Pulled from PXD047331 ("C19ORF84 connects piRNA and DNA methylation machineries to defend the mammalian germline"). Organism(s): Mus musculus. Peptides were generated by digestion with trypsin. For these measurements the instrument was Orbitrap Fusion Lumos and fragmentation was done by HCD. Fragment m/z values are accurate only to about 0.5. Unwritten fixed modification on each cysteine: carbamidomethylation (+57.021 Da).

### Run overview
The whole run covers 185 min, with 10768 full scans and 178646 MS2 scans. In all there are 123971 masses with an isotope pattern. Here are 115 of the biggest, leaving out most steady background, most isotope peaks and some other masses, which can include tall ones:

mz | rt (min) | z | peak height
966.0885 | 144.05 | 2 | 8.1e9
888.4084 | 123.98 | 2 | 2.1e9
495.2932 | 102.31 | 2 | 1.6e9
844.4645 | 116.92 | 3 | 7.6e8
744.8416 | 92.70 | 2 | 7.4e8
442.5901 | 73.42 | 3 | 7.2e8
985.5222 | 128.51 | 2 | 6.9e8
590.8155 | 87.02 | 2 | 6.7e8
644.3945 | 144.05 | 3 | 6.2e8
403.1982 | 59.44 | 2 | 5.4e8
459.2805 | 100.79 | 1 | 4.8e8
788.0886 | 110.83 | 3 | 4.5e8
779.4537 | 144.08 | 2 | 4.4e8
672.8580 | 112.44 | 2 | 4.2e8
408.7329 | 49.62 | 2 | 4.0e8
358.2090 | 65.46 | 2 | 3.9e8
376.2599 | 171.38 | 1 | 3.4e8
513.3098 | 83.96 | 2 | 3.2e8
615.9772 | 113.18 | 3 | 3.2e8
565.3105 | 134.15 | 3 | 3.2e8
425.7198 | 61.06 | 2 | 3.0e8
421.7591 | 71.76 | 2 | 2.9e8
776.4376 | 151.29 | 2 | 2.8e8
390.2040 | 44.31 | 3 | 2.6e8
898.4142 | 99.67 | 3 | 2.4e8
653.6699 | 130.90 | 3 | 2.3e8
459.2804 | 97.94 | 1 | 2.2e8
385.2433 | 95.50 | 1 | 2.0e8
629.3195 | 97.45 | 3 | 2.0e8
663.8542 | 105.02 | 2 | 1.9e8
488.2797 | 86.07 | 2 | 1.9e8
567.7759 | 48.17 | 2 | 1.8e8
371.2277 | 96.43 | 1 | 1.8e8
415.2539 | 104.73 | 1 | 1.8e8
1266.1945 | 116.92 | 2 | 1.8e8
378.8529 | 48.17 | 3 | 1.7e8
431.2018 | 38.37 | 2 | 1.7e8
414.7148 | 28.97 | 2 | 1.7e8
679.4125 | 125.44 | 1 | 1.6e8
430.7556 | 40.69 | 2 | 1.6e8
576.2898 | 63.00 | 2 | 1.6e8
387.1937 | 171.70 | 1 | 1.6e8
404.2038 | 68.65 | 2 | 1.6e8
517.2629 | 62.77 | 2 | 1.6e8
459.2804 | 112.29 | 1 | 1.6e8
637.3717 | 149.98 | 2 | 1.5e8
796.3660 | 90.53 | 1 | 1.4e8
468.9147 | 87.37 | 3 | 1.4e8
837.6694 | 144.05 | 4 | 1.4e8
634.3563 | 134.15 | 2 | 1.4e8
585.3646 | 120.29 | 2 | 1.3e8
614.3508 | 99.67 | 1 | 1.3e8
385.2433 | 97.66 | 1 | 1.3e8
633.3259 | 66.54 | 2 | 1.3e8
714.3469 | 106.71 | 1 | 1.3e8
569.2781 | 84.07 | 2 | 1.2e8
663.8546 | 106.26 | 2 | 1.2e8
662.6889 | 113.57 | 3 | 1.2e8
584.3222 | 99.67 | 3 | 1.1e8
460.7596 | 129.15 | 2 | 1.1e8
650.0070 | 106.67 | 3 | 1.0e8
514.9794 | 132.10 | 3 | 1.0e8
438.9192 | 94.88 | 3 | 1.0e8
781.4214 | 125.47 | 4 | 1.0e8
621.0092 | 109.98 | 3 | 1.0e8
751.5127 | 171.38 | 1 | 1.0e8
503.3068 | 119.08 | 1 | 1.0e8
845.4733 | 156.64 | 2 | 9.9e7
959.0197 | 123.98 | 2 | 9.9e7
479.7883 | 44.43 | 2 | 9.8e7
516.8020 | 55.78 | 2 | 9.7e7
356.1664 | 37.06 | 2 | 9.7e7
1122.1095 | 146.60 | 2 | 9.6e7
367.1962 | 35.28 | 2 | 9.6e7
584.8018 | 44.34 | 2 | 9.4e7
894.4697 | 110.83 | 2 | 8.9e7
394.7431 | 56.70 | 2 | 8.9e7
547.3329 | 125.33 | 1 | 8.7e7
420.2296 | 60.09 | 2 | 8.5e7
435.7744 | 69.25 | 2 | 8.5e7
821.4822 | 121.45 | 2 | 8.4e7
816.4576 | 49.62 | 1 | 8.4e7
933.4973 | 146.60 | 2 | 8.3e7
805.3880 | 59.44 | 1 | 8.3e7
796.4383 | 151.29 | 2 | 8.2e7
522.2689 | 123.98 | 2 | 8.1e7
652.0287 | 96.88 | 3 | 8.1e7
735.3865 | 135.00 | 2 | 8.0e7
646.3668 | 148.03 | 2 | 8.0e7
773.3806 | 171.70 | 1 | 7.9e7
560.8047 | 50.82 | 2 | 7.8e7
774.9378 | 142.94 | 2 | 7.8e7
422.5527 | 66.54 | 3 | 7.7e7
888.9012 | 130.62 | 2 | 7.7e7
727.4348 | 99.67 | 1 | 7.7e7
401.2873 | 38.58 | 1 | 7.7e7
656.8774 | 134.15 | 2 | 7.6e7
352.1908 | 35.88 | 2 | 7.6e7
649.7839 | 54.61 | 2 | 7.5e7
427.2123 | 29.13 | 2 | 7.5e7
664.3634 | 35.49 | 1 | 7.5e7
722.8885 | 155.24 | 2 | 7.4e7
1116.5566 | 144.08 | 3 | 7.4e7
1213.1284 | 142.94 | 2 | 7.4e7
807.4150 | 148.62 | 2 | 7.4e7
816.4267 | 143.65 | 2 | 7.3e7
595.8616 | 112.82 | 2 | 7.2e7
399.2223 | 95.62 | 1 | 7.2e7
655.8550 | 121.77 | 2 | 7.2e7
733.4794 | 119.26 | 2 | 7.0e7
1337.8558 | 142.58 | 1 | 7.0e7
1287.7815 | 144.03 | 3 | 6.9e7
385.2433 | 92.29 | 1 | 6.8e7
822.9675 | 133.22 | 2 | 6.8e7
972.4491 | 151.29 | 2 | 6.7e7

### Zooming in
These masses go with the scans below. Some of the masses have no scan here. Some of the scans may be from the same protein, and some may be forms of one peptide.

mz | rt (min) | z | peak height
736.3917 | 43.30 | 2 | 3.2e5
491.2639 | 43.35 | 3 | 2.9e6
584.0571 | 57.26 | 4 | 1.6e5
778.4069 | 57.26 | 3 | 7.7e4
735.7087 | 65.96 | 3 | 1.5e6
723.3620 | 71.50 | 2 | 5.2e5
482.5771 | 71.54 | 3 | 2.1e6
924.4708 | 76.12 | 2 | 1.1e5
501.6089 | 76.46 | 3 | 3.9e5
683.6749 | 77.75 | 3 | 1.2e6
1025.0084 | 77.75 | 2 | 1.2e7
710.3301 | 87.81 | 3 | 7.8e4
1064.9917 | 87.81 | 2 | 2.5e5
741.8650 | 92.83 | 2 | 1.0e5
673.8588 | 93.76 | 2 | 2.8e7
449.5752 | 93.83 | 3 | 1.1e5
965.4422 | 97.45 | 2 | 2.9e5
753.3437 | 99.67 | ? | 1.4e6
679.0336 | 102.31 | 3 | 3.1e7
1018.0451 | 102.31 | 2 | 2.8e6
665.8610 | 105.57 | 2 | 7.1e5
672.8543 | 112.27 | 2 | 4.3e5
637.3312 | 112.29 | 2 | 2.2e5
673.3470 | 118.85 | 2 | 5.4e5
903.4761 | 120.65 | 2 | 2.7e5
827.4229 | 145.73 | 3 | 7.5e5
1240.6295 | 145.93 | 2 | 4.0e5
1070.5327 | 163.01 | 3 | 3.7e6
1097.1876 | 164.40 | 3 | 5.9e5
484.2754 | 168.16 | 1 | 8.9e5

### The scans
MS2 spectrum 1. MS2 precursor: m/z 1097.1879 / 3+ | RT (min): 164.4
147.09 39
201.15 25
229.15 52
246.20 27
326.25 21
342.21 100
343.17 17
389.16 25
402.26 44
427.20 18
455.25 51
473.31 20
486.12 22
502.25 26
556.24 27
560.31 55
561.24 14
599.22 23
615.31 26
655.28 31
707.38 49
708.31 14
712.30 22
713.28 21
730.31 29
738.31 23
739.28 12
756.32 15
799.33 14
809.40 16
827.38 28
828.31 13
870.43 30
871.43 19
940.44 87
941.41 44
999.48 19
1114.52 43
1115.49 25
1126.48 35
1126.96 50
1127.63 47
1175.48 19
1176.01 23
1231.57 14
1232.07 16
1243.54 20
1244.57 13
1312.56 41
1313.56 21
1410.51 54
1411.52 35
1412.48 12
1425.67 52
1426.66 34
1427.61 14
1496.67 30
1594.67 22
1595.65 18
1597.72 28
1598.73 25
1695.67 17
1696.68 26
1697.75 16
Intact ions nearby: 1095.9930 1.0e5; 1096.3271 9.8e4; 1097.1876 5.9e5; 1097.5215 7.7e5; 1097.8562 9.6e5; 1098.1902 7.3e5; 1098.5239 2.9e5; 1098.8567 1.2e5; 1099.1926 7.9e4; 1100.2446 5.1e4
Fragment matches: 147.09 is y1; 246.20 is y2; 402.26 is y4; 473.31 is y5; 560.31 is y6; 707.38 is y7; 870.43 is y8; 999.48 is y9; 1114.52 is y10; 1243.54 is y11; 1410.51 is y12; 1594.67 is y14; 1695.67 is y15; 1126.96 is y20(2+); 1176.01 is y21(2+); 1232.07 is y22(2+); 229.15 is b2; 342.21 is b3; 455.25 is b4; 615.31 is b5; 730.31 is b6; 827.38 is b7; 1312.56 is y12-H3PO4; 1496.67 is y14-H3PO4; 1597.72 is y15-H3PO4; 1231.57 is y23-H3PO4(2+); 712.30 is b6-H2O; 809.40 is b7-H2O; 201.15 is a2; 799.33 is a7 or y15-H3PO4(2+); 940.44 is b8 or b17(2+); 1425.67 is y13-H3PO4 or y26-H3PO4(2+); 561.24 is y6+i; 708.31 is y7+i; 828.31 is b7+i; 871.43 is y8+i; 1115.49 is y10+i; 1244.57 is y11+i; 1313.56 is y12-H3PO4+i; 1411.52 is y12+i; 1595.65 is y14+i; 1598.73 is y15-H3PO4+i
Proposed peptide: DILLCDPIPLDTEVTALS[Phospho]EDEYFSAGVVK - 0.95
From: TP53-binding protein 1 (Tp53bp1, P70399)

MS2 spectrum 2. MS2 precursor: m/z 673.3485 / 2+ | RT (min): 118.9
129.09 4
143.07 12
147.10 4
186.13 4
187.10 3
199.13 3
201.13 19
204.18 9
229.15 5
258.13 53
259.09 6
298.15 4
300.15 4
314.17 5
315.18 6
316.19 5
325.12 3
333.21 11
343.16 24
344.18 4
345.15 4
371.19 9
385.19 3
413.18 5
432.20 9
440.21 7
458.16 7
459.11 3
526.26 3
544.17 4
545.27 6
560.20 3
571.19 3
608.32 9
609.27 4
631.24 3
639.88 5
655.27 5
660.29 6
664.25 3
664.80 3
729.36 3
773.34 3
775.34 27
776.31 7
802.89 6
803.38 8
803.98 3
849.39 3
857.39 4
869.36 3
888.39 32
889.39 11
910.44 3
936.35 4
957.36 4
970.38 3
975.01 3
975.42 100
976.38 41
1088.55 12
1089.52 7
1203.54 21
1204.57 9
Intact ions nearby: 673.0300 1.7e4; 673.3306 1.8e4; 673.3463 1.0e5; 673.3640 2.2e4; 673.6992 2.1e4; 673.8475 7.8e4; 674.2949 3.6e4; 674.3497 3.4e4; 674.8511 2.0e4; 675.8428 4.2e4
Fragment matches: 147.10 is y1; 204.18 is y2; 333.21 is y3; 432.20 is y4; 545.27 is y5; 660.29 is y6; 775.34 is y7; 888.39 is y8; 975.42 is y9; 1088.55 is y10; 1203.54 is y11; 143.07 is b2; 258.13 is b3; 371.19 is b4; 458.16 is b5; 571.19 is b6; 129.09 is y1-H2O; 186.13 is y2-H2O; 315.18 is y3-H2O; 957.36 is y9-H2O; 440.21 is b5-H2O; 343.16 is a4; 773.34 is a8; 459.11 is b5+i; 776.31 is y7+i; 889.39 is y8+i; 976.38 is y9+i; 1089.52 is y10+i; 1204.57 is y11+i
Proposed peptide: AADISLDN[Deamidated]LVEGK - 0.99
From: TP53-binding protein 1 (Tp53bp1, P70399)

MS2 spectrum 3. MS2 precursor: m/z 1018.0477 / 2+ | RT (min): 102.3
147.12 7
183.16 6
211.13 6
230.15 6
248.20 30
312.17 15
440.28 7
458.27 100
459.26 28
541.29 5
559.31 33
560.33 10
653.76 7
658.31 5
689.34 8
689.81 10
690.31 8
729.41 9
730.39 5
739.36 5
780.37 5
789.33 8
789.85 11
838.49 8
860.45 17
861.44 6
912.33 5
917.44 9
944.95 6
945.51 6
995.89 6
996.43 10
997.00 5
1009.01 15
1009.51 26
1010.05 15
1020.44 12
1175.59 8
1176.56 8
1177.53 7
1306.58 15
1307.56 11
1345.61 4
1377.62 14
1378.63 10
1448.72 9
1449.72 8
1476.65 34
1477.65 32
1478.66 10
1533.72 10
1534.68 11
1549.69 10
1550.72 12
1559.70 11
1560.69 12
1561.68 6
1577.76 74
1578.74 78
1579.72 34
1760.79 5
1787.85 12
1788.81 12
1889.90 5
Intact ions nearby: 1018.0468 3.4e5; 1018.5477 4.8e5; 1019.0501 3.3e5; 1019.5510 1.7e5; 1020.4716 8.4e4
Fragment matches: 147.12 is y1; 248.20 is y2; 458.27 is y4; 559.31 is y5; 658.31 is y6; 729.41 is y7; 1175.59 is y11; 1345.61 is y13; 690.31 is b5; 860.45 is b7; 917.44 is b8; 1177.53 is b10; 1306.58 is b11; 653.76 is b11(2+); 1377.62 is b12; 689.34 is b12(2+); 1476.65 is b13; 1577.76 is b14; 789.33 is b14(2+); 1787.85 is b16; 944.95 is b17(2+); 230.15 is y2-H2O; 440.28 is y4-H2O; 541.29 is y5-H2O; 996.43 is b9-H2O; 1559.70 is b14-H2O; 1560.69 is b14-NH3; 780.37 is b14-H2O(2+); 1448.72 is a13; 1009.01 is precursor-H2O(2+); 459.26 is y4+i; 560.33 is y5+i; 861.44 is b7+i; 1307.56 is b11+i; 1378.63 is b12+i; 1477.65 is b13+i; 1561.68 is b14-NH3+i; 1578.74 is b14+i; 1788.81 is b16+i
Proposed peptide: LREQYGLGPYEAVTPLTK - 0.99
From: TP53-binding protein 1 (Tp53bp1, P70399)

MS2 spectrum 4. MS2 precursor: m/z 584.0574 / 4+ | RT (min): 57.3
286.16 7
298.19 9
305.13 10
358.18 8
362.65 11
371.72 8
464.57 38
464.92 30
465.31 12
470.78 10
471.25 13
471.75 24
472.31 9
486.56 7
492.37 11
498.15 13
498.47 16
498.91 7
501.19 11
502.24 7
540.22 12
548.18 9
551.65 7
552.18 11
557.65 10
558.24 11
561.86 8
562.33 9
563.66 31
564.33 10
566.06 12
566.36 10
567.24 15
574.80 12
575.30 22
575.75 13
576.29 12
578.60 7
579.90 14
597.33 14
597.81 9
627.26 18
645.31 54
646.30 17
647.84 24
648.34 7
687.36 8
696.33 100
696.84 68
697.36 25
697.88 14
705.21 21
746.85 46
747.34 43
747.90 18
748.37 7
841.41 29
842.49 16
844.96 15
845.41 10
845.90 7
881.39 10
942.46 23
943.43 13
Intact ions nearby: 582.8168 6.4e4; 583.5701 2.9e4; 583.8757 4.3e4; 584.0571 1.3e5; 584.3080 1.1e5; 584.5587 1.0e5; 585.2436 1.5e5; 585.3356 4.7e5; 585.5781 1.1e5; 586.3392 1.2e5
Fragment matches: 501.19 is y4; 647.84 is y13(2+); 696.33 is y14(2+); 464.57 is y14(3+); 746.85 is y15(2+); 844.96 is y17(2+); 563.66 is y17(3+); 358.18 is b3; 471.25 is b4; 558.24 is b5; 645.31 is b6; 371.72 is b7(2+); 841.41 is b8; 942.46 is b9; 471.75 is b9(2+); 286.16 is y2-NH3; 687.36 is y14-H2O(2+); 540.22 is b5-H2O; 627.26 is b6-H2O; 597.33 is y12(2+) or b12-H2O(2+); 646.30 is b6+i; 842.49 is b8+i; 943.43 is b9+i
Proposed peptide: RSNISSPVTPTAASSSSTTPTRK - 0.99
From: TP53-binding protein 1 (Tp53bp1, P70399)

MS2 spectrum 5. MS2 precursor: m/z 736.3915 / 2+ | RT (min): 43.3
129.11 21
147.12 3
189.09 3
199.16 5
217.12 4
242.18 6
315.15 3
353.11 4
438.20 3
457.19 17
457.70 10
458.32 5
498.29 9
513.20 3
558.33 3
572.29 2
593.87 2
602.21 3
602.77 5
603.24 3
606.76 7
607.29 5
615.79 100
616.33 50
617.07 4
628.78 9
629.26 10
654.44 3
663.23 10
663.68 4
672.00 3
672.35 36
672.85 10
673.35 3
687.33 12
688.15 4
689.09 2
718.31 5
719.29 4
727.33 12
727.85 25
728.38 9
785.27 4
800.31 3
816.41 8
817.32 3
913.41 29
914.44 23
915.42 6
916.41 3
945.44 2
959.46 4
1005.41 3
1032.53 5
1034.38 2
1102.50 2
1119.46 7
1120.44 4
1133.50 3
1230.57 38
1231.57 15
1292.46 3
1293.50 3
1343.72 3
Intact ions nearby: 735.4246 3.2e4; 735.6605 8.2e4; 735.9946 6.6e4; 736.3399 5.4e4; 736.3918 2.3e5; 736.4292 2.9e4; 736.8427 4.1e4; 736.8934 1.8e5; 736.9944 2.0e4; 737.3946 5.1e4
Fragment matches: 147.12 is y1; 315.15 is y3; 558.33 is y5; 687.33 is y6; 816.41 is y7; 945.44 is y8; 1032.53 is y9; 1133.50 is y10; 1230.57 is y11; 615.79 is y11(2+); 1343.72 is y12; 672.35 is y12(2+); 242.18 is b2; 785.27 is b7; 914.44 is b8; 457.70 is b8(2+); 129.11 is y1-H2O; 663.23 is b12(2+) or y12-H2O(2+); 727.33 is precursor-H2O(2+); 688.15 is y6+i; 817.32 is y7+i; 915.42 is b8+i; 1231.57 is y11+i
Proposed peptide: KLPTSEEERSPAK - 0.99
From: TP53-binding protein 1 (Tp53bp1, P70399)

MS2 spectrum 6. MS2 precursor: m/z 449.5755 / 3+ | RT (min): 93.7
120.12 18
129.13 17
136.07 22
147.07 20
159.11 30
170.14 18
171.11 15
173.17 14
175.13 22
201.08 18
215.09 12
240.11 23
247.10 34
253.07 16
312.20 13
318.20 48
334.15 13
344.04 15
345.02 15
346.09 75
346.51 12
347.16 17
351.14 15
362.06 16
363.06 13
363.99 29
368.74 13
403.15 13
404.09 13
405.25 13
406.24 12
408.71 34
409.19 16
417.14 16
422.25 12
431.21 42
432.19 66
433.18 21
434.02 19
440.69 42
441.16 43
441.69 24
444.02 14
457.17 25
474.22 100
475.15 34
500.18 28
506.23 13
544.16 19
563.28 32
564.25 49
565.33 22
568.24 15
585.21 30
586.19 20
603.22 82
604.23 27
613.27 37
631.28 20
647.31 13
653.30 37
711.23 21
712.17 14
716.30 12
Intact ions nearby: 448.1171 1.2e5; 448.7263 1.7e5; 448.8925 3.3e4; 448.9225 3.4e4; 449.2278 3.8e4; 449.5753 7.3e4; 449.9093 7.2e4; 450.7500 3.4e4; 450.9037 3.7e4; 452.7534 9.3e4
Fragment matches: 175.13 is y1; 346.09 is y3; 474.22 is y4; 603.22 is y5; 716.30 is y6; 318.20 is b3; 431.21 is b4; 631.28 is b6; 457.17 is y4-NH3; 201.08 is b2-H2O; 475.15 is y4+i; 604.23 is y5+i
Proposed peptide: M[Oxidation]AVILSLEQGNR - 0.99
From: TP53-binding protein 1 (Tp53bp1, P70399)

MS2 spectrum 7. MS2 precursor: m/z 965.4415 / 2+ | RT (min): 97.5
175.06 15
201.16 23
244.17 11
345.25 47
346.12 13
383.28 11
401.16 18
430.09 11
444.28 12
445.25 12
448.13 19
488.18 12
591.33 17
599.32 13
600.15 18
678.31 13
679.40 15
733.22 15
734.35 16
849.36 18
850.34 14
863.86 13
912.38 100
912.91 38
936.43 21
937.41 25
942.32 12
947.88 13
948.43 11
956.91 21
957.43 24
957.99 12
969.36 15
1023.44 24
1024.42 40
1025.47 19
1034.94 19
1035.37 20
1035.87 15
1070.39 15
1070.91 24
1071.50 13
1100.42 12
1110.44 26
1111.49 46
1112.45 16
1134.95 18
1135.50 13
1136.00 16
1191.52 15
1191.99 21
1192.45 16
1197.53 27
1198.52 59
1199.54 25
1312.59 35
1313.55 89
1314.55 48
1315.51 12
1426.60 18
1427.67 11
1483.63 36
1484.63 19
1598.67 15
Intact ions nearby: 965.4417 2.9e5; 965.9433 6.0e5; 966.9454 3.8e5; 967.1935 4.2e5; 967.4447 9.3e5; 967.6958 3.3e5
Fragment matches: 175.06 is y1; 345.25 is y3; 444.28 is y4; 591.33 is y5; 678.31 is y6; 849.36 is y8; 936.43 is y9; 1023.44 is y10; 1110.44 is y11; 1197.53 is y12; 599.32 is y12(2+); 1312.59 is y13; 448.13 is b5; 733.22 is b8; 430.09 is b5-H2O; 600.15 is b7-H2O
Proposed peptide: TGSSDGLDSSSSGNSFVGLR - 0.99
From: TP53-binding protein 1 (Tp53bp1, P70399)

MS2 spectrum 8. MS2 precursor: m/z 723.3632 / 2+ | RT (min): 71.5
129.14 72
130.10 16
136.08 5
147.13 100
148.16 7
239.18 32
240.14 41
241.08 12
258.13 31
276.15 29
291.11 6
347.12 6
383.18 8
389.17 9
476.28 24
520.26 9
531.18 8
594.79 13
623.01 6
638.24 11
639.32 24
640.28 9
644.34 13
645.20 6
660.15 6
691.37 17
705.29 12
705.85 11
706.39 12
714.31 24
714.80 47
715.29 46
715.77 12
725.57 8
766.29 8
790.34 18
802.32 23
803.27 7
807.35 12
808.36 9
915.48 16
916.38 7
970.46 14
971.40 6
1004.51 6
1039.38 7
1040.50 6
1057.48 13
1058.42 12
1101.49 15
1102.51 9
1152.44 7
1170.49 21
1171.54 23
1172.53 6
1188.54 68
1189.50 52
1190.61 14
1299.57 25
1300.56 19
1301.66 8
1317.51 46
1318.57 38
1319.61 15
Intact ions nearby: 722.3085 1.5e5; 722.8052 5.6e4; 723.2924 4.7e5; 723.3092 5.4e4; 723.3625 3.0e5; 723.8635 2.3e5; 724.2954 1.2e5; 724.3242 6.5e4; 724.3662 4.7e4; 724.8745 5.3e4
Fragment matches: 147.13 is y1; 276.15 is y2; 389.17 is y3; 476.28 is y4; 639.32 is y5; 802.32 is y6; 915.48 is y7; 1101.49 is y9; 1188.54 is y10; 594.79 is y10(2+); 1317.51 is y11; 258.13 is b2; 531.18 is b5; 644.34 is b6; 807.35 is b7; 970.46 is b8; 1057.48 is b9; 1170.49 is b10; 1299.57 is b11; 129.14 is y1-H2O; 1171.54 is y10-NH3; 240.14 is b2-H2O; 790.34 is b7-NH3; 1039.38 is b9-H2O; 1152.44 is b10-H2O; 714.80 is precursor-H2O(2+); 715.29 is precursor-NH3(2+); 136.08 is immonium Y; 640.28 is y5+i; 645.20 is b6+i; 803.27 is y6+i; 916.38 is y7+i; 971.40 is b8+i; 1102.51 is y9+i; 1172.53 is y10-NH3+i; 1189.50 is y10+i; 1318.57 is y11+i
Proposed peptide: KESGELYYSIEK - 0.99
From: TP53-binding protein 1 (Tp53bp1, P70399)

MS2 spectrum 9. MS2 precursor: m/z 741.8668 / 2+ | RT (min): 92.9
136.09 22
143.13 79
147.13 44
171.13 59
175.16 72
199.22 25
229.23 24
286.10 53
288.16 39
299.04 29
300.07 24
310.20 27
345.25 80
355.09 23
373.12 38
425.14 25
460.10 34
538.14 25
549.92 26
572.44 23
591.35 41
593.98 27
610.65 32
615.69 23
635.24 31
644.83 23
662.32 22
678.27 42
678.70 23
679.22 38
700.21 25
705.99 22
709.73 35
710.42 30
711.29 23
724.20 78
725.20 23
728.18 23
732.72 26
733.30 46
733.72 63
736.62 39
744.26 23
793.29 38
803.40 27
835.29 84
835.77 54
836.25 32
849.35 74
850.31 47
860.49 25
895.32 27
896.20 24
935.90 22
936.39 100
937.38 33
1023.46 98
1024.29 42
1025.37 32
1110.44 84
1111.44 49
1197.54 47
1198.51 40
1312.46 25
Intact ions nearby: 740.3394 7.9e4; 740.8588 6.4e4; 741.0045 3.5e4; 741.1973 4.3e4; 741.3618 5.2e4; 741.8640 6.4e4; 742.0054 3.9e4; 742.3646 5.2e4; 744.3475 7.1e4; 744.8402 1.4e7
Relative to scan 7, this peptide measures about 447.15 Da lighter. Recurring here: that scan's y5, y6, y8, y9, y10, y11, y12 and y13. Shifted by that mass: scan 7's b8 to 286.10 (b3 here).
Fragment matches: 175.16 is y1; 288.16 is y2; 345.25 is y3; 591.35 is y5; 678.27 is y6; 849.35 is y8; 425.14 is y8(2+); 936.39 is y9; 1023.46 is y10; 1110.44 is y11; 1197.54 is y12; 1312.46 is y13; 171.13 is b2; 286.10 is b3; 373.12 is b4; 460.10 is b5; 355.09 is b4-H2O; 143.13 is a2; 732.72 is precursor-H2O(2+); 850.31 is y8+i; 937.38 is y9+i; 1024.29 is y10+i; 1111.44 is y11+i; 1198.51 is y12+i
Proposed peptide: GLDSSSSGNSFVGLR - 0.90
From: TP53-binding protein 1 (Tp53bp1, P70399)

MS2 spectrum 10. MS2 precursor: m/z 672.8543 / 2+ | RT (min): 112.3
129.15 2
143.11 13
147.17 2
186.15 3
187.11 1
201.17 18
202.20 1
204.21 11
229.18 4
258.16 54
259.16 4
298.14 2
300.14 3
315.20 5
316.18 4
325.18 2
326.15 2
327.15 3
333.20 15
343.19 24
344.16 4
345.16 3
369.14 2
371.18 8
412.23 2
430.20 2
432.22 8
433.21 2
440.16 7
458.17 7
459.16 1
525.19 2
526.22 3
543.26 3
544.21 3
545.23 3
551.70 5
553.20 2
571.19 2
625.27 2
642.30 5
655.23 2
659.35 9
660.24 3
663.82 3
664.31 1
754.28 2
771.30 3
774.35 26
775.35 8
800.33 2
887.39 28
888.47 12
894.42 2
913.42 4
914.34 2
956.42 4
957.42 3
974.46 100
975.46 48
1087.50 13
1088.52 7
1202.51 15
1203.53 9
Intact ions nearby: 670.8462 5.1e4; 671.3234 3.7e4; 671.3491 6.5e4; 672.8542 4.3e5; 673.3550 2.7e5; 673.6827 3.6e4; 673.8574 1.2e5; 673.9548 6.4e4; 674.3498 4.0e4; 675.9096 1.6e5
Compared with scan 2, this peptide measures about 0.99 Da lighter. Recurring here: scan 2's b2, b3, b4, b5, y1, y2, y3 and y4.
Fragment matches: 147.17 is y1; 204.21 is y2; 333.20 is y3; 432.22 is y4; 659.35 is y6; 774.35 is y7; 887.39 is y8; 974.46 is y9; 1087.50 is y10; 544.21 is y10(2+); 1202.51 is y11; 143.11 is b2; 258.16 is b3; 371.18 is b4; 458.17 is b5; 800.33 is b8; 913.42 is b9; 129.15 is y1-H2O; 186.15 is y2-H2O; 315.20 is y3-H2O; 642.30 is y6-NH3; 956.42 is y9-H2O; 440.16 is b5-H2O; 553.20 is b6-H2O; 343.19 is a4; 543.26 is a6; 663.82 is precursor-H2O(2+); 433.21 is y4+i; 459.16 is b5+i; 660.24 is y6+i; 775.35 is y7+i; 888.47 is y8+i; 914.34 is b9+i; 975.46 is y9+i; 1088.52 is y10+i; 1203.53 is y11+i
Proposed peptide: AADISLDNLVEGK - 0.99
From: TP53-binding protein 1 (Tp53bp1, P70399)

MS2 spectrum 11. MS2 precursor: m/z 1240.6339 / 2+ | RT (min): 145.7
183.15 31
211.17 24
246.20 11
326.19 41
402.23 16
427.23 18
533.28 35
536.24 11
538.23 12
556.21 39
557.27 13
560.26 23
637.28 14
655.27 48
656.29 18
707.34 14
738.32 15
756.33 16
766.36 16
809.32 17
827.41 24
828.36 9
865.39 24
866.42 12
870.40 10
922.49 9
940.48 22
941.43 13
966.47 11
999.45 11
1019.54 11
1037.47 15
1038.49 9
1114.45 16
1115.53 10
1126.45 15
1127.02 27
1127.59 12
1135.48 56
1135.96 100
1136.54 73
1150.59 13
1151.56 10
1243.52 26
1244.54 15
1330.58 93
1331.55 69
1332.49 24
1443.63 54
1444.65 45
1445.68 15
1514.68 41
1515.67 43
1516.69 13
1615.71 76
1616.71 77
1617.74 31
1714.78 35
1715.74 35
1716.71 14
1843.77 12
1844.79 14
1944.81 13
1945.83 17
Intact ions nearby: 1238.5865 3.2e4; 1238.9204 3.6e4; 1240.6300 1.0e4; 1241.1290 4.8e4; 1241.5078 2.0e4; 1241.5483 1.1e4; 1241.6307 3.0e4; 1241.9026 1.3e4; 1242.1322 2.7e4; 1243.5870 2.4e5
Relative to scan 1, this peptide measures about 809.29 Da lighter. Recurring here: that scan's y2, y4, y6, y7, y8, y9, y10 and y11.
Fragment matches: 246.20 is y2; 402.23 is y4; 560.26 is y6; 707.34 is y7; 870.40 is y8; 999.45 is y9; 1114.45 is y10; 1243.52 is y11; 1330.58 is y12; 1443.63 is y13; 1514.68 is y14; 1615.71 is y15; 1714.78 is y16; 1843.77 is y17; 922.49 is y17(2+); 1944.81 is y18; 1135.96 is y21(2+); 211.17 is b2; 536.24 is b5; 637.28 is b6; 766.36 is b7; 865.39 is b8; 966.47 is b9; 1037.47 is b10; 1150.59 is b11; 1126.45 is y21-H2O(2+); 1019.54 is b10-H2O; 183.15 is a2; 738.32 is a7; 866.42 is b8+i; 1038.49 is b10+i; 1115.53 is y10+i; 1151.56 is b11+i; 1244.54 is y11+i; 1331.55 is y12+i; 1444.65 is y13+i; 1515.67 is y14+i; 1616.71 is y15+i; 1715.74 is y16+i; 1844.79 is y17+i; 1945.83 is y18+i
Proposed peptide: PIPLDTEVTALSEDEYFSAGVVK - 0.90
From: TP53-binding protein 1 (Tp53bp1, P70399)

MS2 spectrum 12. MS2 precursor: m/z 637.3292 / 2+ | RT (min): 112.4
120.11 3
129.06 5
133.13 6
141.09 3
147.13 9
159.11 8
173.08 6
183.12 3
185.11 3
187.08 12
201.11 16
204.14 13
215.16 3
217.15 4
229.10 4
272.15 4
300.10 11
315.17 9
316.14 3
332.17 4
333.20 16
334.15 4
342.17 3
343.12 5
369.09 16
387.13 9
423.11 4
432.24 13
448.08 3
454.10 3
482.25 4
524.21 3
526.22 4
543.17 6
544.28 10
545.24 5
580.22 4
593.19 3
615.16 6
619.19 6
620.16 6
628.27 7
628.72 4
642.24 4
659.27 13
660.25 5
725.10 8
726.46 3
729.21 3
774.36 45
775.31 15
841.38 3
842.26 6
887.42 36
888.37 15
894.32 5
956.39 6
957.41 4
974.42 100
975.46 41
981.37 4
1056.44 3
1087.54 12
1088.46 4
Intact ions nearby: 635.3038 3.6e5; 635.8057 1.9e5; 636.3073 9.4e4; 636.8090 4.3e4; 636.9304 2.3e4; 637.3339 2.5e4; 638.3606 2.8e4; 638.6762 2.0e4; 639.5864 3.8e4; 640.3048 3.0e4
Against scan 10, this peptide measures about 71.05 Da lighter. Shared peaks include that scan's y3, y4, y6, y7, y8, y9, y10 and y10(2+). Shifted by that mass: scan 10's b4 to 300.10 (b3 here), b5 to 387.13 (b4 here), b8 to 729.21 (b7 here), b9 to 842.26 (b8 here).
Fragment matches: 147.13 is y1; 204.14 is y2; 333.20 is y3; 432.24 is y4; 545.24 is y5; 659.27 is y6; 774.36 is y7; 887.42 is y8; 974.42 is y9; 1087.54 is y10; 544.28 is y10(2+); 300.10 is b3; 387.13 is b4; 615.16 is b6; 729.21 is b7; 842.26 is b8; 129.06 is y1-H2O; 315.17 is y3-H2O; 642.24 is y6-NH3; 956.39 is y9-H2O; 369.09 is b4-H2O; 482.25 is b5-H2O; 159.11 is a2; 272.15 is a3; 187.08 is b2 or y2-NH3; 628.27 is precursor-H2O(2+); 660.25 is y6+i; 775.31 is y7+i; 888.37 is y8+i; 975.46 is y9+i; 1088.46 is y10+i
Proposed peptide: ADISLDNLVEGK - 0.90
From: TP53-binding protein 1 (Tp53bp1, P70399)

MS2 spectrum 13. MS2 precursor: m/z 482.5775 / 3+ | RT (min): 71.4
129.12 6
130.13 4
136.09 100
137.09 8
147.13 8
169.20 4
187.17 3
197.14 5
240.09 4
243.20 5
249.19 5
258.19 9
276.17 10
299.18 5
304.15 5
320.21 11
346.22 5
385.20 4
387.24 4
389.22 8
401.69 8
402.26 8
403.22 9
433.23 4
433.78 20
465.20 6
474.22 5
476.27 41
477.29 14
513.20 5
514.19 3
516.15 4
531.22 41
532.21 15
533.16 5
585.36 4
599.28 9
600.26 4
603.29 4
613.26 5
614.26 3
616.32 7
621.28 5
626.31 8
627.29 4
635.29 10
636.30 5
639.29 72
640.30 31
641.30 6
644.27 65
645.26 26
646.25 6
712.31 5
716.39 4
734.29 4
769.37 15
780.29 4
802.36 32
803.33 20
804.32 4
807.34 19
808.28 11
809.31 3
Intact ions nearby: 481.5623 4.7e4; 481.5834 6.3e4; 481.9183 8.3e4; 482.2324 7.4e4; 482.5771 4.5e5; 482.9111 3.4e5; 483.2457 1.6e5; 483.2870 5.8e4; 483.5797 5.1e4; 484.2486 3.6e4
Same neutral mass as scan 8, at another charge and at about the same time. The peaks in common include scan 8's b6, b7, y1, y2, y3, y4, y5 and y6.
Fragment matches: 147.13 is y1; 276.17 is y2; 389.22 is y3; 476.27 is y4; 639.29 is y5; 320.21 is y5(2+); 802.36 is y6; 401.69 is y6(2+); 258.19 is b2; 402.26 is b4; 531.22 is b5; 644.27 is b6; 807.34 is b7; 129.12 is y1-H2O; 621.28 is y5-H2O; 240.09 is b2-H2O; 385.20 is b4-NH3; 513.20 is b5-H2O; 626.31 is b6-H2O; 136.09 is immonium Y; 477.29 is y4+i; 532.21 is b5+i; 640.30 is y5+i; 645.26 is b6+i; 803.33 is y6+i; 808.28 is b7+i
Proposed peptide: KESGELYYSIEK - 0.99
From: TP53-binding protein 1 (Tp53bp1, P70399)

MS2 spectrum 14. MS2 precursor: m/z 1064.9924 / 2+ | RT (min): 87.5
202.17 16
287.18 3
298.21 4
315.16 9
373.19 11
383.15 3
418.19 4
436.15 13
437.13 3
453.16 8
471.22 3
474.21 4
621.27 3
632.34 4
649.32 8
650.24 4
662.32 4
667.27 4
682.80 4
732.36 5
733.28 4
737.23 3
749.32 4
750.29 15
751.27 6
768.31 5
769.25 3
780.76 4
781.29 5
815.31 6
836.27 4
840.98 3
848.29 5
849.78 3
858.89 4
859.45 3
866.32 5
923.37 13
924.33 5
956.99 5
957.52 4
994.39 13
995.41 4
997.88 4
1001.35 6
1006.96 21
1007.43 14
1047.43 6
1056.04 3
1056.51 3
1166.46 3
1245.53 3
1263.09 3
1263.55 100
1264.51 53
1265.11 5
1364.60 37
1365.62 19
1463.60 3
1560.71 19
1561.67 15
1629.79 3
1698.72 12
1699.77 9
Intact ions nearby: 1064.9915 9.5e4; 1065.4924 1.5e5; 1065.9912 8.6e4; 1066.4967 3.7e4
Fragment matches: 373.19 is y3; 474.21 is y4; 662.32 is y6; 749.32 is y7; 836.27 is y8; 923.37 is y9; 994.39 is y10; 1166.46 is y12; 1263.55 is y13; 632.34 is y13(2+); 1364.60 is y14; 682.80 is y14(2+); 1463.60 is y15; 1560.71 is y16; 780.76 is y16(2+); 202.17 is b2; 315.16 is b3; 866.32 is b8; 1245.53 is y13-H2O; 1629.79 is y17-H3PO4; 815.31 is y17-H3PO4(2+); 858.89 is y18-H3PO4(2+); 298.21 is b3-NH3; 471.22 is b5-H3PO4; 649.32 is b6-NH3; 667.27 is b7-H3PO4; 768.31 is b8-H3PO4; 848.29 is b8-H2O; 287.18 is a3; 737.23 is a7; 1056.04 is precursor-H2O(2+); 650.24 is b6-NH3+i; 769.25 is b8-H3PO4+i; 924.33 is y9+i; 995.41 is y10+i; 1264.51 is y13+i; 1365.62 is y14+i; 1561.67 is y16+i
Proposed peptide: SNISS[Phospho]PVTPTAASSSSTTPTR - 0.95; else SNIS[Phospho]SPVTPTAASSSSTTPTR - 0.05
From: TP53-binding protein 1 (Tp53bp1, P70399)

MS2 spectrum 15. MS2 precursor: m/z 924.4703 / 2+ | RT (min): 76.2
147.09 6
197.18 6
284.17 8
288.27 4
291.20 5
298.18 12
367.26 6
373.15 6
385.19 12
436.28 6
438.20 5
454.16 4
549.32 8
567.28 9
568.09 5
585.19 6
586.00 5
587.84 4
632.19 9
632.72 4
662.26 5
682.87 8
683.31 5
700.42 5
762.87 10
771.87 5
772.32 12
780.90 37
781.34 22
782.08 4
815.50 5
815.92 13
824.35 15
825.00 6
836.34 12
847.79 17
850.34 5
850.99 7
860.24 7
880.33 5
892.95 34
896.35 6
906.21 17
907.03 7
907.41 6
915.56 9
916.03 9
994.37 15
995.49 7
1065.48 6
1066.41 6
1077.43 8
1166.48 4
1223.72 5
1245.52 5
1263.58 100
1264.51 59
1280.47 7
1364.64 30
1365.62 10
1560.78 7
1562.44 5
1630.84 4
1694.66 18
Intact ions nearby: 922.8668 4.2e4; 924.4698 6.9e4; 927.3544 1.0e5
Against scan 14, this peptide measures about 281.04 Da lighter. The peaks in common include scan 14's y10, y12, y13, y13(2+), y14, y14(2+), y16 and y16(2+). Shifted by that mass: scan 14's b8 to 585.19 (b6 here).
Fragment matches: 373.15 is y3; 662.26 is y6; 836.34 is y8; 994.37 is y10; 1065.48 is y11; 1166.48 is y12; 1263.58 is y13; 632.19 is y13(2+); 1364.64 is y14; 682.87 is y14(2+); 1560.78 is y16; 780.90 is y16(2+); 824.35 is y17(2+); 288.27 is b3; 385.19 is b4; 585.19 is b6; 771.87 is y16-H2O(2+); 1630.84 is y17-NH3; 815.50 is y17-H2O(2+); 367.26 is b4-H2O; 567.28 is b6-H2O; 915.56 is precursor-H2O(2+); 1264.51 is y13+i; 1365.62 is y14+i
Proposed peptide: ISSPVTPTAASSSSTTPTR - 0.99
From: TP53-binding protein 1 (Tp53bp1, P70399)

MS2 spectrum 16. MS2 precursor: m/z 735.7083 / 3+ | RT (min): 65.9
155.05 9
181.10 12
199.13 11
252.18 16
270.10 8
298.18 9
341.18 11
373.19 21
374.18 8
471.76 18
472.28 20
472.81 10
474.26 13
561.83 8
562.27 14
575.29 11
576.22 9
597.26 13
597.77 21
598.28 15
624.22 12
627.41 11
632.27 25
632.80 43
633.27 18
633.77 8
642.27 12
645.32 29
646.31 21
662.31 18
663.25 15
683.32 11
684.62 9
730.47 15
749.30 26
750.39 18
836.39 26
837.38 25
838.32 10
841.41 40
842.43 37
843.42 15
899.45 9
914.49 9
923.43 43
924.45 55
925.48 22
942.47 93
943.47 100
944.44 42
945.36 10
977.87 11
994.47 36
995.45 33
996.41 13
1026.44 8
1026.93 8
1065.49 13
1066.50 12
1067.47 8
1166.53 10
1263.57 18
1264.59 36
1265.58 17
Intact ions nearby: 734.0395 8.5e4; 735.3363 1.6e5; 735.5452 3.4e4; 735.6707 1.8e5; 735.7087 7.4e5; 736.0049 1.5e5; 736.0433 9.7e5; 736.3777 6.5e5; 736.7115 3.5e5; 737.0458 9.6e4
Compared with scan 4, the neutral mass is about 128.10 Da lighter. Recurring here: that scan's b6, b8, b9 and b9(2+). Shifted by that mass, divided by the ion's charge: that scan's y4 to 373.19 (y3 here), y14(2+) to 632.27 (y13(2+) here).
Fragment matches: 373.19 is y3; 474.26 is y4; 575.29 is y5; 662.31 is y6; 749.30 is y7; 836.39 is y8; 923.43 is y9; 994.47 is y10; 1065.49 is y11; 1166.53 is y12; 1263.57 is y13; 632.27 is y13(2+); 683.32 is y14(2+); 924.45 is y19(2+); 645.32 is b6; 841.41 is b8; 942.47 is b9; 471.76 is b9(2+); 341.18 is b3-NH3; 561.83 is b11-H2O(2+); 597.26 is b12-H2O(2+); 1264.59 is b13-H2O; 914.49 is a9; 1265.58 is b13-H2O+i
Proposed peptide: RSNISSPVTPTAASSSSTTPTR - 0.99
From: TP53-binding protein 1 (Tp53bp1, P70399)

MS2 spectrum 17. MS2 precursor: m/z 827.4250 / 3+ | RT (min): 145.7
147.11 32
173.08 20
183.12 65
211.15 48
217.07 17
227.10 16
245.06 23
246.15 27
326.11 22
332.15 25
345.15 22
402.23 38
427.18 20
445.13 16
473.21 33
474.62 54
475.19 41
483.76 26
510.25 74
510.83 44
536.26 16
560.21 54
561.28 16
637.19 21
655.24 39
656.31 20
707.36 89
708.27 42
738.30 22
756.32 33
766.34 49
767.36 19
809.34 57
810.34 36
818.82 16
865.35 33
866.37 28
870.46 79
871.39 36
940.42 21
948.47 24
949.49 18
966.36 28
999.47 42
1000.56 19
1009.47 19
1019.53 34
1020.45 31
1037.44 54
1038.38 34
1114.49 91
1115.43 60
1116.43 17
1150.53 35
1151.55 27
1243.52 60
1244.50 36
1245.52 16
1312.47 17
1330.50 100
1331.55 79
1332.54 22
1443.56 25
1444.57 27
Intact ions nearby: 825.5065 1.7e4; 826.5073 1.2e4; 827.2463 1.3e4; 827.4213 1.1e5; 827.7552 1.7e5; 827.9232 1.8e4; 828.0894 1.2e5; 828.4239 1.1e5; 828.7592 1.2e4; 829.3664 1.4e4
The same neutral mass as scan 11, in a different charge state and at about the same time. Shared peaks include scan 11's y6, y7, y8, y9, y10, y11, y12 and y13.
Fragment matches: 147.11 is y1; 246.15 is y2; 345.15 is y3; 173.08 is y3(2+); 402.23 is y4; 473.21 is y5; 560.21 is y6; 707.36 is y7; 870.46 is y8; 999.47 is y9; 1114.49 is y10; 1243.52 is y11; 1330.50 is y12; 1443.56 is y13; 211.15 is b2; 536.26 is b5; 637.19 is b6; 766.34 is b7; 865.35 is b8; 966.36 is b9; 483.76 is b9(2+); 1037.44 is b10; 1150.53 is b11; 948.47 is b9-H2O; 1019.53 is b10-H2O; 183.12 is a2; 738.30 is a7; 1009.47 is a10; 561.28 is y6+i; 708.27 is y7+i; 767.36 is b7+i; 871.39 is y8+i; 949.49 is b9-H2O+i; 1000.56 is y9+i; 1038.38 is b10+i; 1115.43 is y10+i; 1151.55 is b11+i; 1244.50 is y11+i; 1331.55 is y12+i; 1444.57 is y13+i
Proposed peptide: PIPLDTEVTALSEDEYFSAGVVK - 0.90
From: TP53-binding protein 1 (Tp53bp1, P70399)

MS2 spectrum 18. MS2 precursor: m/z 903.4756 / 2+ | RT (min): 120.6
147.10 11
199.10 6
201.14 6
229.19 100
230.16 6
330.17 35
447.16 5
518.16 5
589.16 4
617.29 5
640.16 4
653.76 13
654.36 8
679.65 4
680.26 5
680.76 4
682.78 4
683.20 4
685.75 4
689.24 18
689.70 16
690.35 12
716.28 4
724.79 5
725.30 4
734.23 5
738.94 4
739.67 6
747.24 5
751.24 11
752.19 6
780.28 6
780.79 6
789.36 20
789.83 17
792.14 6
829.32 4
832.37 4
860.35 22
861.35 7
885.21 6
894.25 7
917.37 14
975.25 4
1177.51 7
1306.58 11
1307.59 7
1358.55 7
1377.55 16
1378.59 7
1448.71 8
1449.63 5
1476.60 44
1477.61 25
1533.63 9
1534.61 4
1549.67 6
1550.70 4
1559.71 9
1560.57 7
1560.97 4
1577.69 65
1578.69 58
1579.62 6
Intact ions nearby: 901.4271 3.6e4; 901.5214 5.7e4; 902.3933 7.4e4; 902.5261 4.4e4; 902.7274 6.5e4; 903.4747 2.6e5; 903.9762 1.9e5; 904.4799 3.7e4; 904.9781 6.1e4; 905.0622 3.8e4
Against scan 3, this peptide measures about 229.14 Da lighter. The peaks in common include that scan's b10, b11, b11(2+), b12, b12(2+), b13, b14 and b14(2+). Moved by the same mass: scan 3's y4 to 229.19 (y2 here), y5 to 330.17 (y3 here).
Fragment matches: 229.19 is y2; 330.17 is y3; 747.24 is b6; 860.35 is b7; 917.37 is b8; 1177.51 is b10; 589.16 is b10(2+); 1306.58 is b11; 653.76 is b11(2+); 1377.55 is b12; 689.24 is b12(2+); 1476.60 is b13; 1577.69 is b14; 789.36 is b14(2+); 1559.71 is b14-H2O; 832.37 is a7; 1448.71 is a13; 1549.67 is a14; 861.35 is b7+i; 1307.59 is b11+i; 1378.59 is b12+i; 1477.61 is b13+i; 1560.57 is b14-H2O+i; 1578.69 is b14+i
Proposed peptide: LREQYGLGPYEAVTPL - 0.99
From: TP53-binding protein 1 (Tp53bp1, P70399)

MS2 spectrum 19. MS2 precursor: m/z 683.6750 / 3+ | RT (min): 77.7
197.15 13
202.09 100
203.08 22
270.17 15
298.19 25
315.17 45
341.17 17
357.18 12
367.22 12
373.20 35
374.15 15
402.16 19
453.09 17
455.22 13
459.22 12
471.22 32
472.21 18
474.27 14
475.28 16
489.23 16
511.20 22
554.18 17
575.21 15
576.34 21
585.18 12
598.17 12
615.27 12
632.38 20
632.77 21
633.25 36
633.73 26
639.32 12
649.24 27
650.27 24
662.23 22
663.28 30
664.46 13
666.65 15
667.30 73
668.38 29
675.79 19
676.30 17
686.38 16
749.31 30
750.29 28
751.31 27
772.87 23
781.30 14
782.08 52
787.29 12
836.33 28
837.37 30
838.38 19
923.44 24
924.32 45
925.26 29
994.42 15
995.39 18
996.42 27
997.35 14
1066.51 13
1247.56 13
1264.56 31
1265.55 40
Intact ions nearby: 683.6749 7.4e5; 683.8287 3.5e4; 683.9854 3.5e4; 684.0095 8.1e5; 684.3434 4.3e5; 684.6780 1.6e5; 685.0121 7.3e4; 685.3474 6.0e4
Relative to scan 14, the neutral mass is about 79.97 Da lighter. The peaks in common include that scan's y3, y4, y6, y7, y8, y9, y10 and y13(2+).
Fragment matches: 373.20 is y3; 474.27 is y4; 575.21 is y5; 662.23 is y6; 749.31 is y7; 836.33 is y8; 923.44 is y9; 994.42 is y10; 632.77 is y13(2+); 924.32 is y19(2+); 202.09 is b2; 315.17 is b3; 402.16 is b4; 489.23 is b5; 471.22 is b5-H2O; 667.30 is b7-H2O; 668.38 is b7-H2O+i
Proposed peptide: SNISSPVTPTAASSSSTTPTR - 0.99
From: TP53-binding protein 1 (Tp53bp1, P70399)

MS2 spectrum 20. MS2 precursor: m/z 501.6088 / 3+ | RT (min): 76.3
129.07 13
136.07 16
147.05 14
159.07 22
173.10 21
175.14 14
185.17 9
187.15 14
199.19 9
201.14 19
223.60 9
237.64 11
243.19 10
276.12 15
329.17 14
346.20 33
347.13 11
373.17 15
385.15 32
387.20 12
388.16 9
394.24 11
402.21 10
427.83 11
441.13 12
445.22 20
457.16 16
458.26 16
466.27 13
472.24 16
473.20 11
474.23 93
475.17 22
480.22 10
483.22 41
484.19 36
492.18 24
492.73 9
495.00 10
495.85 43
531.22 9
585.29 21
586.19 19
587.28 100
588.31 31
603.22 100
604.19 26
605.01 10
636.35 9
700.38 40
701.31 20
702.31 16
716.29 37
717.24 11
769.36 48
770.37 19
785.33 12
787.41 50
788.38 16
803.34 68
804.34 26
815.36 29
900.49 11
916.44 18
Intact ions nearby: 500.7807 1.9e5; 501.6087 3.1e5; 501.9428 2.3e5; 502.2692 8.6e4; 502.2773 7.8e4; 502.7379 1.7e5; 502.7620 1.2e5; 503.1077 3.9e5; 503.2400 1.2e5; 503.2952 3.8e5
Compared with scan 6, this peptide measures about 156.10 Da heavier. Recurring here: that scan's y1, y3, y5 and y6. Shifted by that mass: that scan's b4 to 587.28 (b5 here), b6 to 787.41 (b7 here).
Fragment matches: 175.14 is y1; 346.20 is y3; 603.22 is y5; 716.29 is y6; 803.34 is y7; 402.21 is y7(2+); 916.44 is y8; 587.28 is b5; 700.38 is b6; 787.41 is b7; 394.24 is b7(2+); 900.49 is b8; 329.17 is y3-NH3; 769.36 is b7-H2O; 385.15 is b7-H2O(2+); 129.07 is a1; 276.12 is a2; 237.64 is b4(2+) or y4(2+); 457.16 is b4-NH3 or y4-NH3; 474.23 is y4 or b4; 495.85 is precursor-H2O(3+); 588.31 is b5+i; 604.19 is y5+i; 701.31 is b6+i; 717.24 is y6+i; 770.37 is b7-H2O+i; 788.38 is b7+i; 804.34 is y7+i
Proposed peptide: RM[Oxidation]AVILSLEQGNR - 0.99
From: TP53-binding protein 1 (Tp53bp1, P70399)

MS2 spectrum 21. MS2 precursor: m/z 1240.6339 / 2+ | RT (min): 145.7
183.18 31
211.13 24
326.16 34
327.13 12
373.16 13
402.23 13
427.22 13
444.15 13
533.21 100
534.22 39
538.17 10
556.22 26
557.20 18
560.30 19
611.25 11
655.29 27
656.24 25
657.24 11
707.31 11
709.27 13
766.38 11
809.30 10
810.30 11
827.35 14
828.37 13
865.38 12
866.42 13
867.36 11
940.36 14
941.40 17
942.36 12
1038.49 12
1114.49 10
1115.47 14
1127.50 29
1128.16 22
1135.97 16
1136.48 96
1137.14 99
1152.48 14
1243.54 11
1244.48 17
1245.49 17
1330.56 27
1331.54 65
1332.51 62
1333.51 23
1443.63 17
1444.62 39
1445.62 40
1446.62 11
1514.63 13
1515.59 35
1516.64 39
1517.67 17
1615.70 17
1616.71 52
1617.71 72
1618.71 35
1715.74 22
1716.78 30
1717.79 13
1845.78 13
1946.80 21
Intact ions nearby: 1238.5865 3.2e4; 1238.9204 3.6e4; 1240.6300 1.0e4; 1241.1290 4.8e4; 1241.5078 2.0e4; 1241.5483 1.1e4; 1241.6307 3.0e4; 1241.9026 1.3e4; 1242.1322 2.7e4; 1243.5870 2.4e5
The same precursor as scan 11 and at about the same time. The peaks in common include scan 11's y6, y7, y10, y11, y12, y13, y14 and y15.
Fragment matches: 402.23 is y4; 560.30 is y6; 707.31 is y7; 1114.49 is y10; 1243.54 is y11; 1330.56 is y12; 1443.63 is y13; 1514.63 is y14; 1615.70 is y15; 211.13 is b2; 766.38 is b7; 865.38 is b8; 183.18 is a2
Proposed peptide: PIPLDTEVTALSEDEYFSAGVVK - 0.90
From: TP53-binding protein 1 (Tp53bp1, P70399)

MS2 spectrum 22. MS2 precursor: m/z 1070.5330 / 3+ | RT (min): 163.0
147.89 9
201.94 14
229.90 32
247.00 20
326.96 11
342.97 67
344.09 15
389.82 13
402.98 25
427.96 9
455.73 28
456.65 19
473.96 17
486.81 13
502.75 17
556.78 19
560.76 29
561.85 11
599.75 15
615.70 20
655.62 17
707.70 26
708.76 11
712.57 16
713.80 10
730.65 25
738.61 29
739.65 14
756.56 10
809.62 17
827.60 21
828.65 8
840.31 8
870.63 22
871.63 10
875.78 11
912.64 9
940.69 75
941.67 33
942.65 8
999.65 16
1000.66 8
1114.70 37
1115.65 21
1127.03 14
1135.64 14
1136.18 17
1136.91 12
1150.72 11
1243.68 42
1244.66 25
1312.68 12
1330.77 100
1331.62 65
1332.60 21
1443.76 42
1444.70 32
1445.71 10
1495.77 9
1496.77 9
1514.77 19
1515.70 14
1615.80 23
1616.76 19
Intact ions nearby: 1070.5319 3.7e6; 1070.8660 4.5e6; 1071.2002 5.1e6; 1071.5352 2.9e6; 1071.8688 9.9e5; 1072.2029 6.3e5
Compared with scan 1, this peptide measures about 79.96 Da lighter. Recurring here: scan 1's b6, b7, y6, y7, y8, y9, y10 and y11. Shifted by that mass, divided by the ion's charge: scan 1's y12 to 1330.77, y14 to 1514.77, y15 to 1615.80, y21(2+) to 1135.64.
Fragment matches: 201.94 is y4(2+); 560.76 is y6; 707.70 is y7; 870.63 is y8; 999.65 is y9; 1114.70 is y10; 1243.68 is y11; 1330.77 is y12; 1443.76 is y13; 1514.77 is y14; 1615.80 is y15; 1135.64 is y21(2+); 615.70 is b5; 730.65 is b6; 827.60 is b7; 1150.72 is b10; 1495.77 is b13; 712.57 is b6-H2O; 809.62 is b7-H2O; 912.64 is a8; 940.69 is b8 or b17(2+); 561.85 is y6+i; 708.76 is y7+i; 828.65 is b7+i; 871.63 is y8+i; 1000.66 is y9+i; 1115.65 is y10+i; 1244.66 is y11+i; 1331.62 is y12+i; 1444.70 is y13+i; 1496.77 is b13+i; 1515.70 is y14+i; 1616.76 is y15+i
Proposed peptide: DILLCDPIPLDTEVTALSEDEYFSAGVVK - 0.99
From: TP53-binding protein 1 (Tp53bp1, P70399)

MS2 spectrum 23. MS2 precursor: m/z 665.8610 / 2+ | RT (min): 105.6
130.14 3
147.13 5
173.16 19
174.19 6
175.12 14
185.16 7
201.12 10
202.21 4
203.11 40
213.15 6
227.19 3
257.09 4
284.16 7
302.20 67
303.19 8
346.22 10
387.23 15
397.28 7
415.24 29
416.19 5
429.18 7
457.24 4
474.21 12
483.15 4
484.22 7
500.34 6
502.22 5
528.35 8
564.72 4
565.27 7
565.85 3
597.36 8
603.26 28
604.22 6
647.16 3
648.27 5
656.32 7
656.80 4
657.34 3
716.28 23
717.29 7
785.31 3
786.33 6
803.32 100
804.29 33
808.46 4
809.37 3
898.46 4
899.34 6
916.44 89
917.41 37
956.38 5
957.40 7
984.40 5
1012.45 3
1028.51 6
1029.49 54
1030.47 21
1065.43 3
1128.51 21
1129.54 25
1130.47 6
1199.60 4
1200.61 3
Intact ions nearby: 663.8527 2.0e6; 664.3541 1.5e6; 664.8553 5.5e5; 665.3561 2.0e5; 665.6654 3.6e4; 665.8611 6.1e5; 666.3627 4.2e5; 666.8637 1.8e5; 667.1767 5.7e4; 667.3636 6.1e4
Against scan 6, this peptide measures about 16.00 Da lighter. Recurring here: that scan's y3, y4, y5 and y6. Shifted by that mass: that scan's b3 to 302.20, b4 to 415.24.
Fragment matches: 346.22 is y3; 474.21 is y4; 603.26 is y5; 716.28 is y6; 803.32 is y7; 916.44 is y8; 1029.49 is y9; 1128.51 is y10; 1199.60 is y11; 203.11 is b2; 302.20 is b3; 415.24 is b4; 528.35 is b5; 457.24 is y4-NH3; 785.31 is y7-H2O; 786.33 is y7-NH3; 898.46 is y8-H2O; 899.34 is y8-NH3; 1012.45 is y9-NH3; 185.16 is b2-H2O; 284.16 is b3-H2O; 397.28 is b4-H2O; 597.36 is b6-H2O; 387.23 is a4; 500.34 is a5; 175.12 is y1 or a2; 656.80 is precursor-H2O(2+); 416.19 is b4+i; 604.22 is y5+i; 717.29 is y6+i; 804.29 is y7+i; 917.41 is y8+i; 1030.47 is y9+i; 1200.61 is y11+i
Proposed peptide: MAVILSLEQGNR - 0.99
From: TP53-binding protein 1 (Tp53bp1, P70399)

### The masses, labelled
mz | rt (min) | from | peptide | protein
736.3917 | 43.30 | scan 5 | KLPTSEEERSPAK | Tp53bp1
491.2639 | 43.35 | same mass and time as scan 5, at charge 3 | KLPTSEEERSPAK | Tp53bp1
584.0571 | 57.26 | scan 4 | RSNISSPVTPTAASSSSTTPTRK | Tp53bp1
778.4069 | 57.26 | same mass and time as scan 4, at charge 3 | RSNISSPVTPTAASSSSTTPTRK | Tp53bp1
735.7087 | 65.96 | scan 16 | RSNISSPVTPTAASSSSTTPTR | Tp53bp1
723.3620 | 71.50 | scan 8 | KESGELYYSIEK | Tp53bp1
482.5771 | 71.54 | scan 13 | KESGELYYSIEK | Tp53bp1
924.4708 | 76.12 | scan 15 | ISSPVTPTAASSSSTTPTR | Tp53bp1
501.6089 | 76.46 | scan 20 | RM[Oxidation]AVILSLEQGNR | Tp53bp1
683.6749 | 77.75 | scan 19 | SNISSPVTPTAASSSSTTPTR | Tp53bp1
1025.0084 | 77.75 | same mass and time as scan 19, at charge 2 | SNISSPVTPTAASSSSTTPTR | Tp53bp1
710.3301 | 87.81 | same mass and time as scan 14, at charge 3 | SNISS[Phospho]PVTPTAASSSSTTPTR (site uncertain) | Tp53bp1
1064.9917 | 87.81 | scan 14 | SNISS[Phospho]PVTPTAASSSSTTPTR (site uncertain) | Tp53bp1
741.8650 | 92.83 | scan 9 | GLDSSSSGNSFVGLR | Tp53bp1
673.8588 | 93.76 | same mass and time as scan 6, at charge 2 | M[Oxidation]AVILSLEQGNR | Tp53bp1
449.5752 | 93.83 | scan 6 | M[Oxidation]AVILSLEQGNR | Tp53bp1
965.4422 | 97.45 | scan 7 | TGSSDGLDSSSSGNSFVGLR | Tp53bp1
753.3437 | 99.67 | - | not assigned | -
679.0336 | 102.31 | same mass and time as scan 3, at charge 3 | LREQYGLGPYEAVTPLTK | Tp53bp1
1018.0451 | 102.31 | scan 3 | LREQYGLGPYEAVTPLTK | Tp53bp1
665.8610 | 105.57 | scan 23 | MAVILSLEQGNR | Tp53bp1
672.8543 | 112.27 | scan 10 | AADISLDNLVEGK | Tp53bp1
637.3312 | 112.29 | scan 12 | ADISLDNLVEGK | Tp53bp1
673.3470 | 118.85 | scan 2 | AADISLDN[Deamidated]LVEGK | Tp53bp1
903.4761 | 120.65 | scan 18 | LREQYGLGPYEAVTPL | Tp53bp1
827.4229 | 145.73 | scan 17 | PIPLDTEVTALSEDEYFSAGVVK | Tp53bp1
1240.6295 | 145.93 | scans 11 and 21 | PIPLDTEVTALSEDEYFSAGVVK | Tp53bp1
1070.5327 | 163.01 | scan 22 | DILLCDPIPLDTEVTALSEDEYFSAGVVK | Tp53bp1
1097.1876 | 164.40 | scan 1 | DILLCDPIPLDTEVTALS[Phospho]EDEYFSAGVVK | Tp53bp1
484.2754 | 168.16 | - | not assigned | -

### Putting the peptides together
- Scans 1, 2, 3, 4, 5, 6, 7, 8, 9, 10, 11, 12, 13, 14, 15, 16, 17, 18, 19, 20, 21, 22 and 23: 16 peptides of TP53-binding protein 1 (Tp53bp1, P70399). These scans cover residues 1468-1487, 1528-1556, 1560-1571, 1580-1623, 1627-1649 and 1666-1678 of its 1969 residues.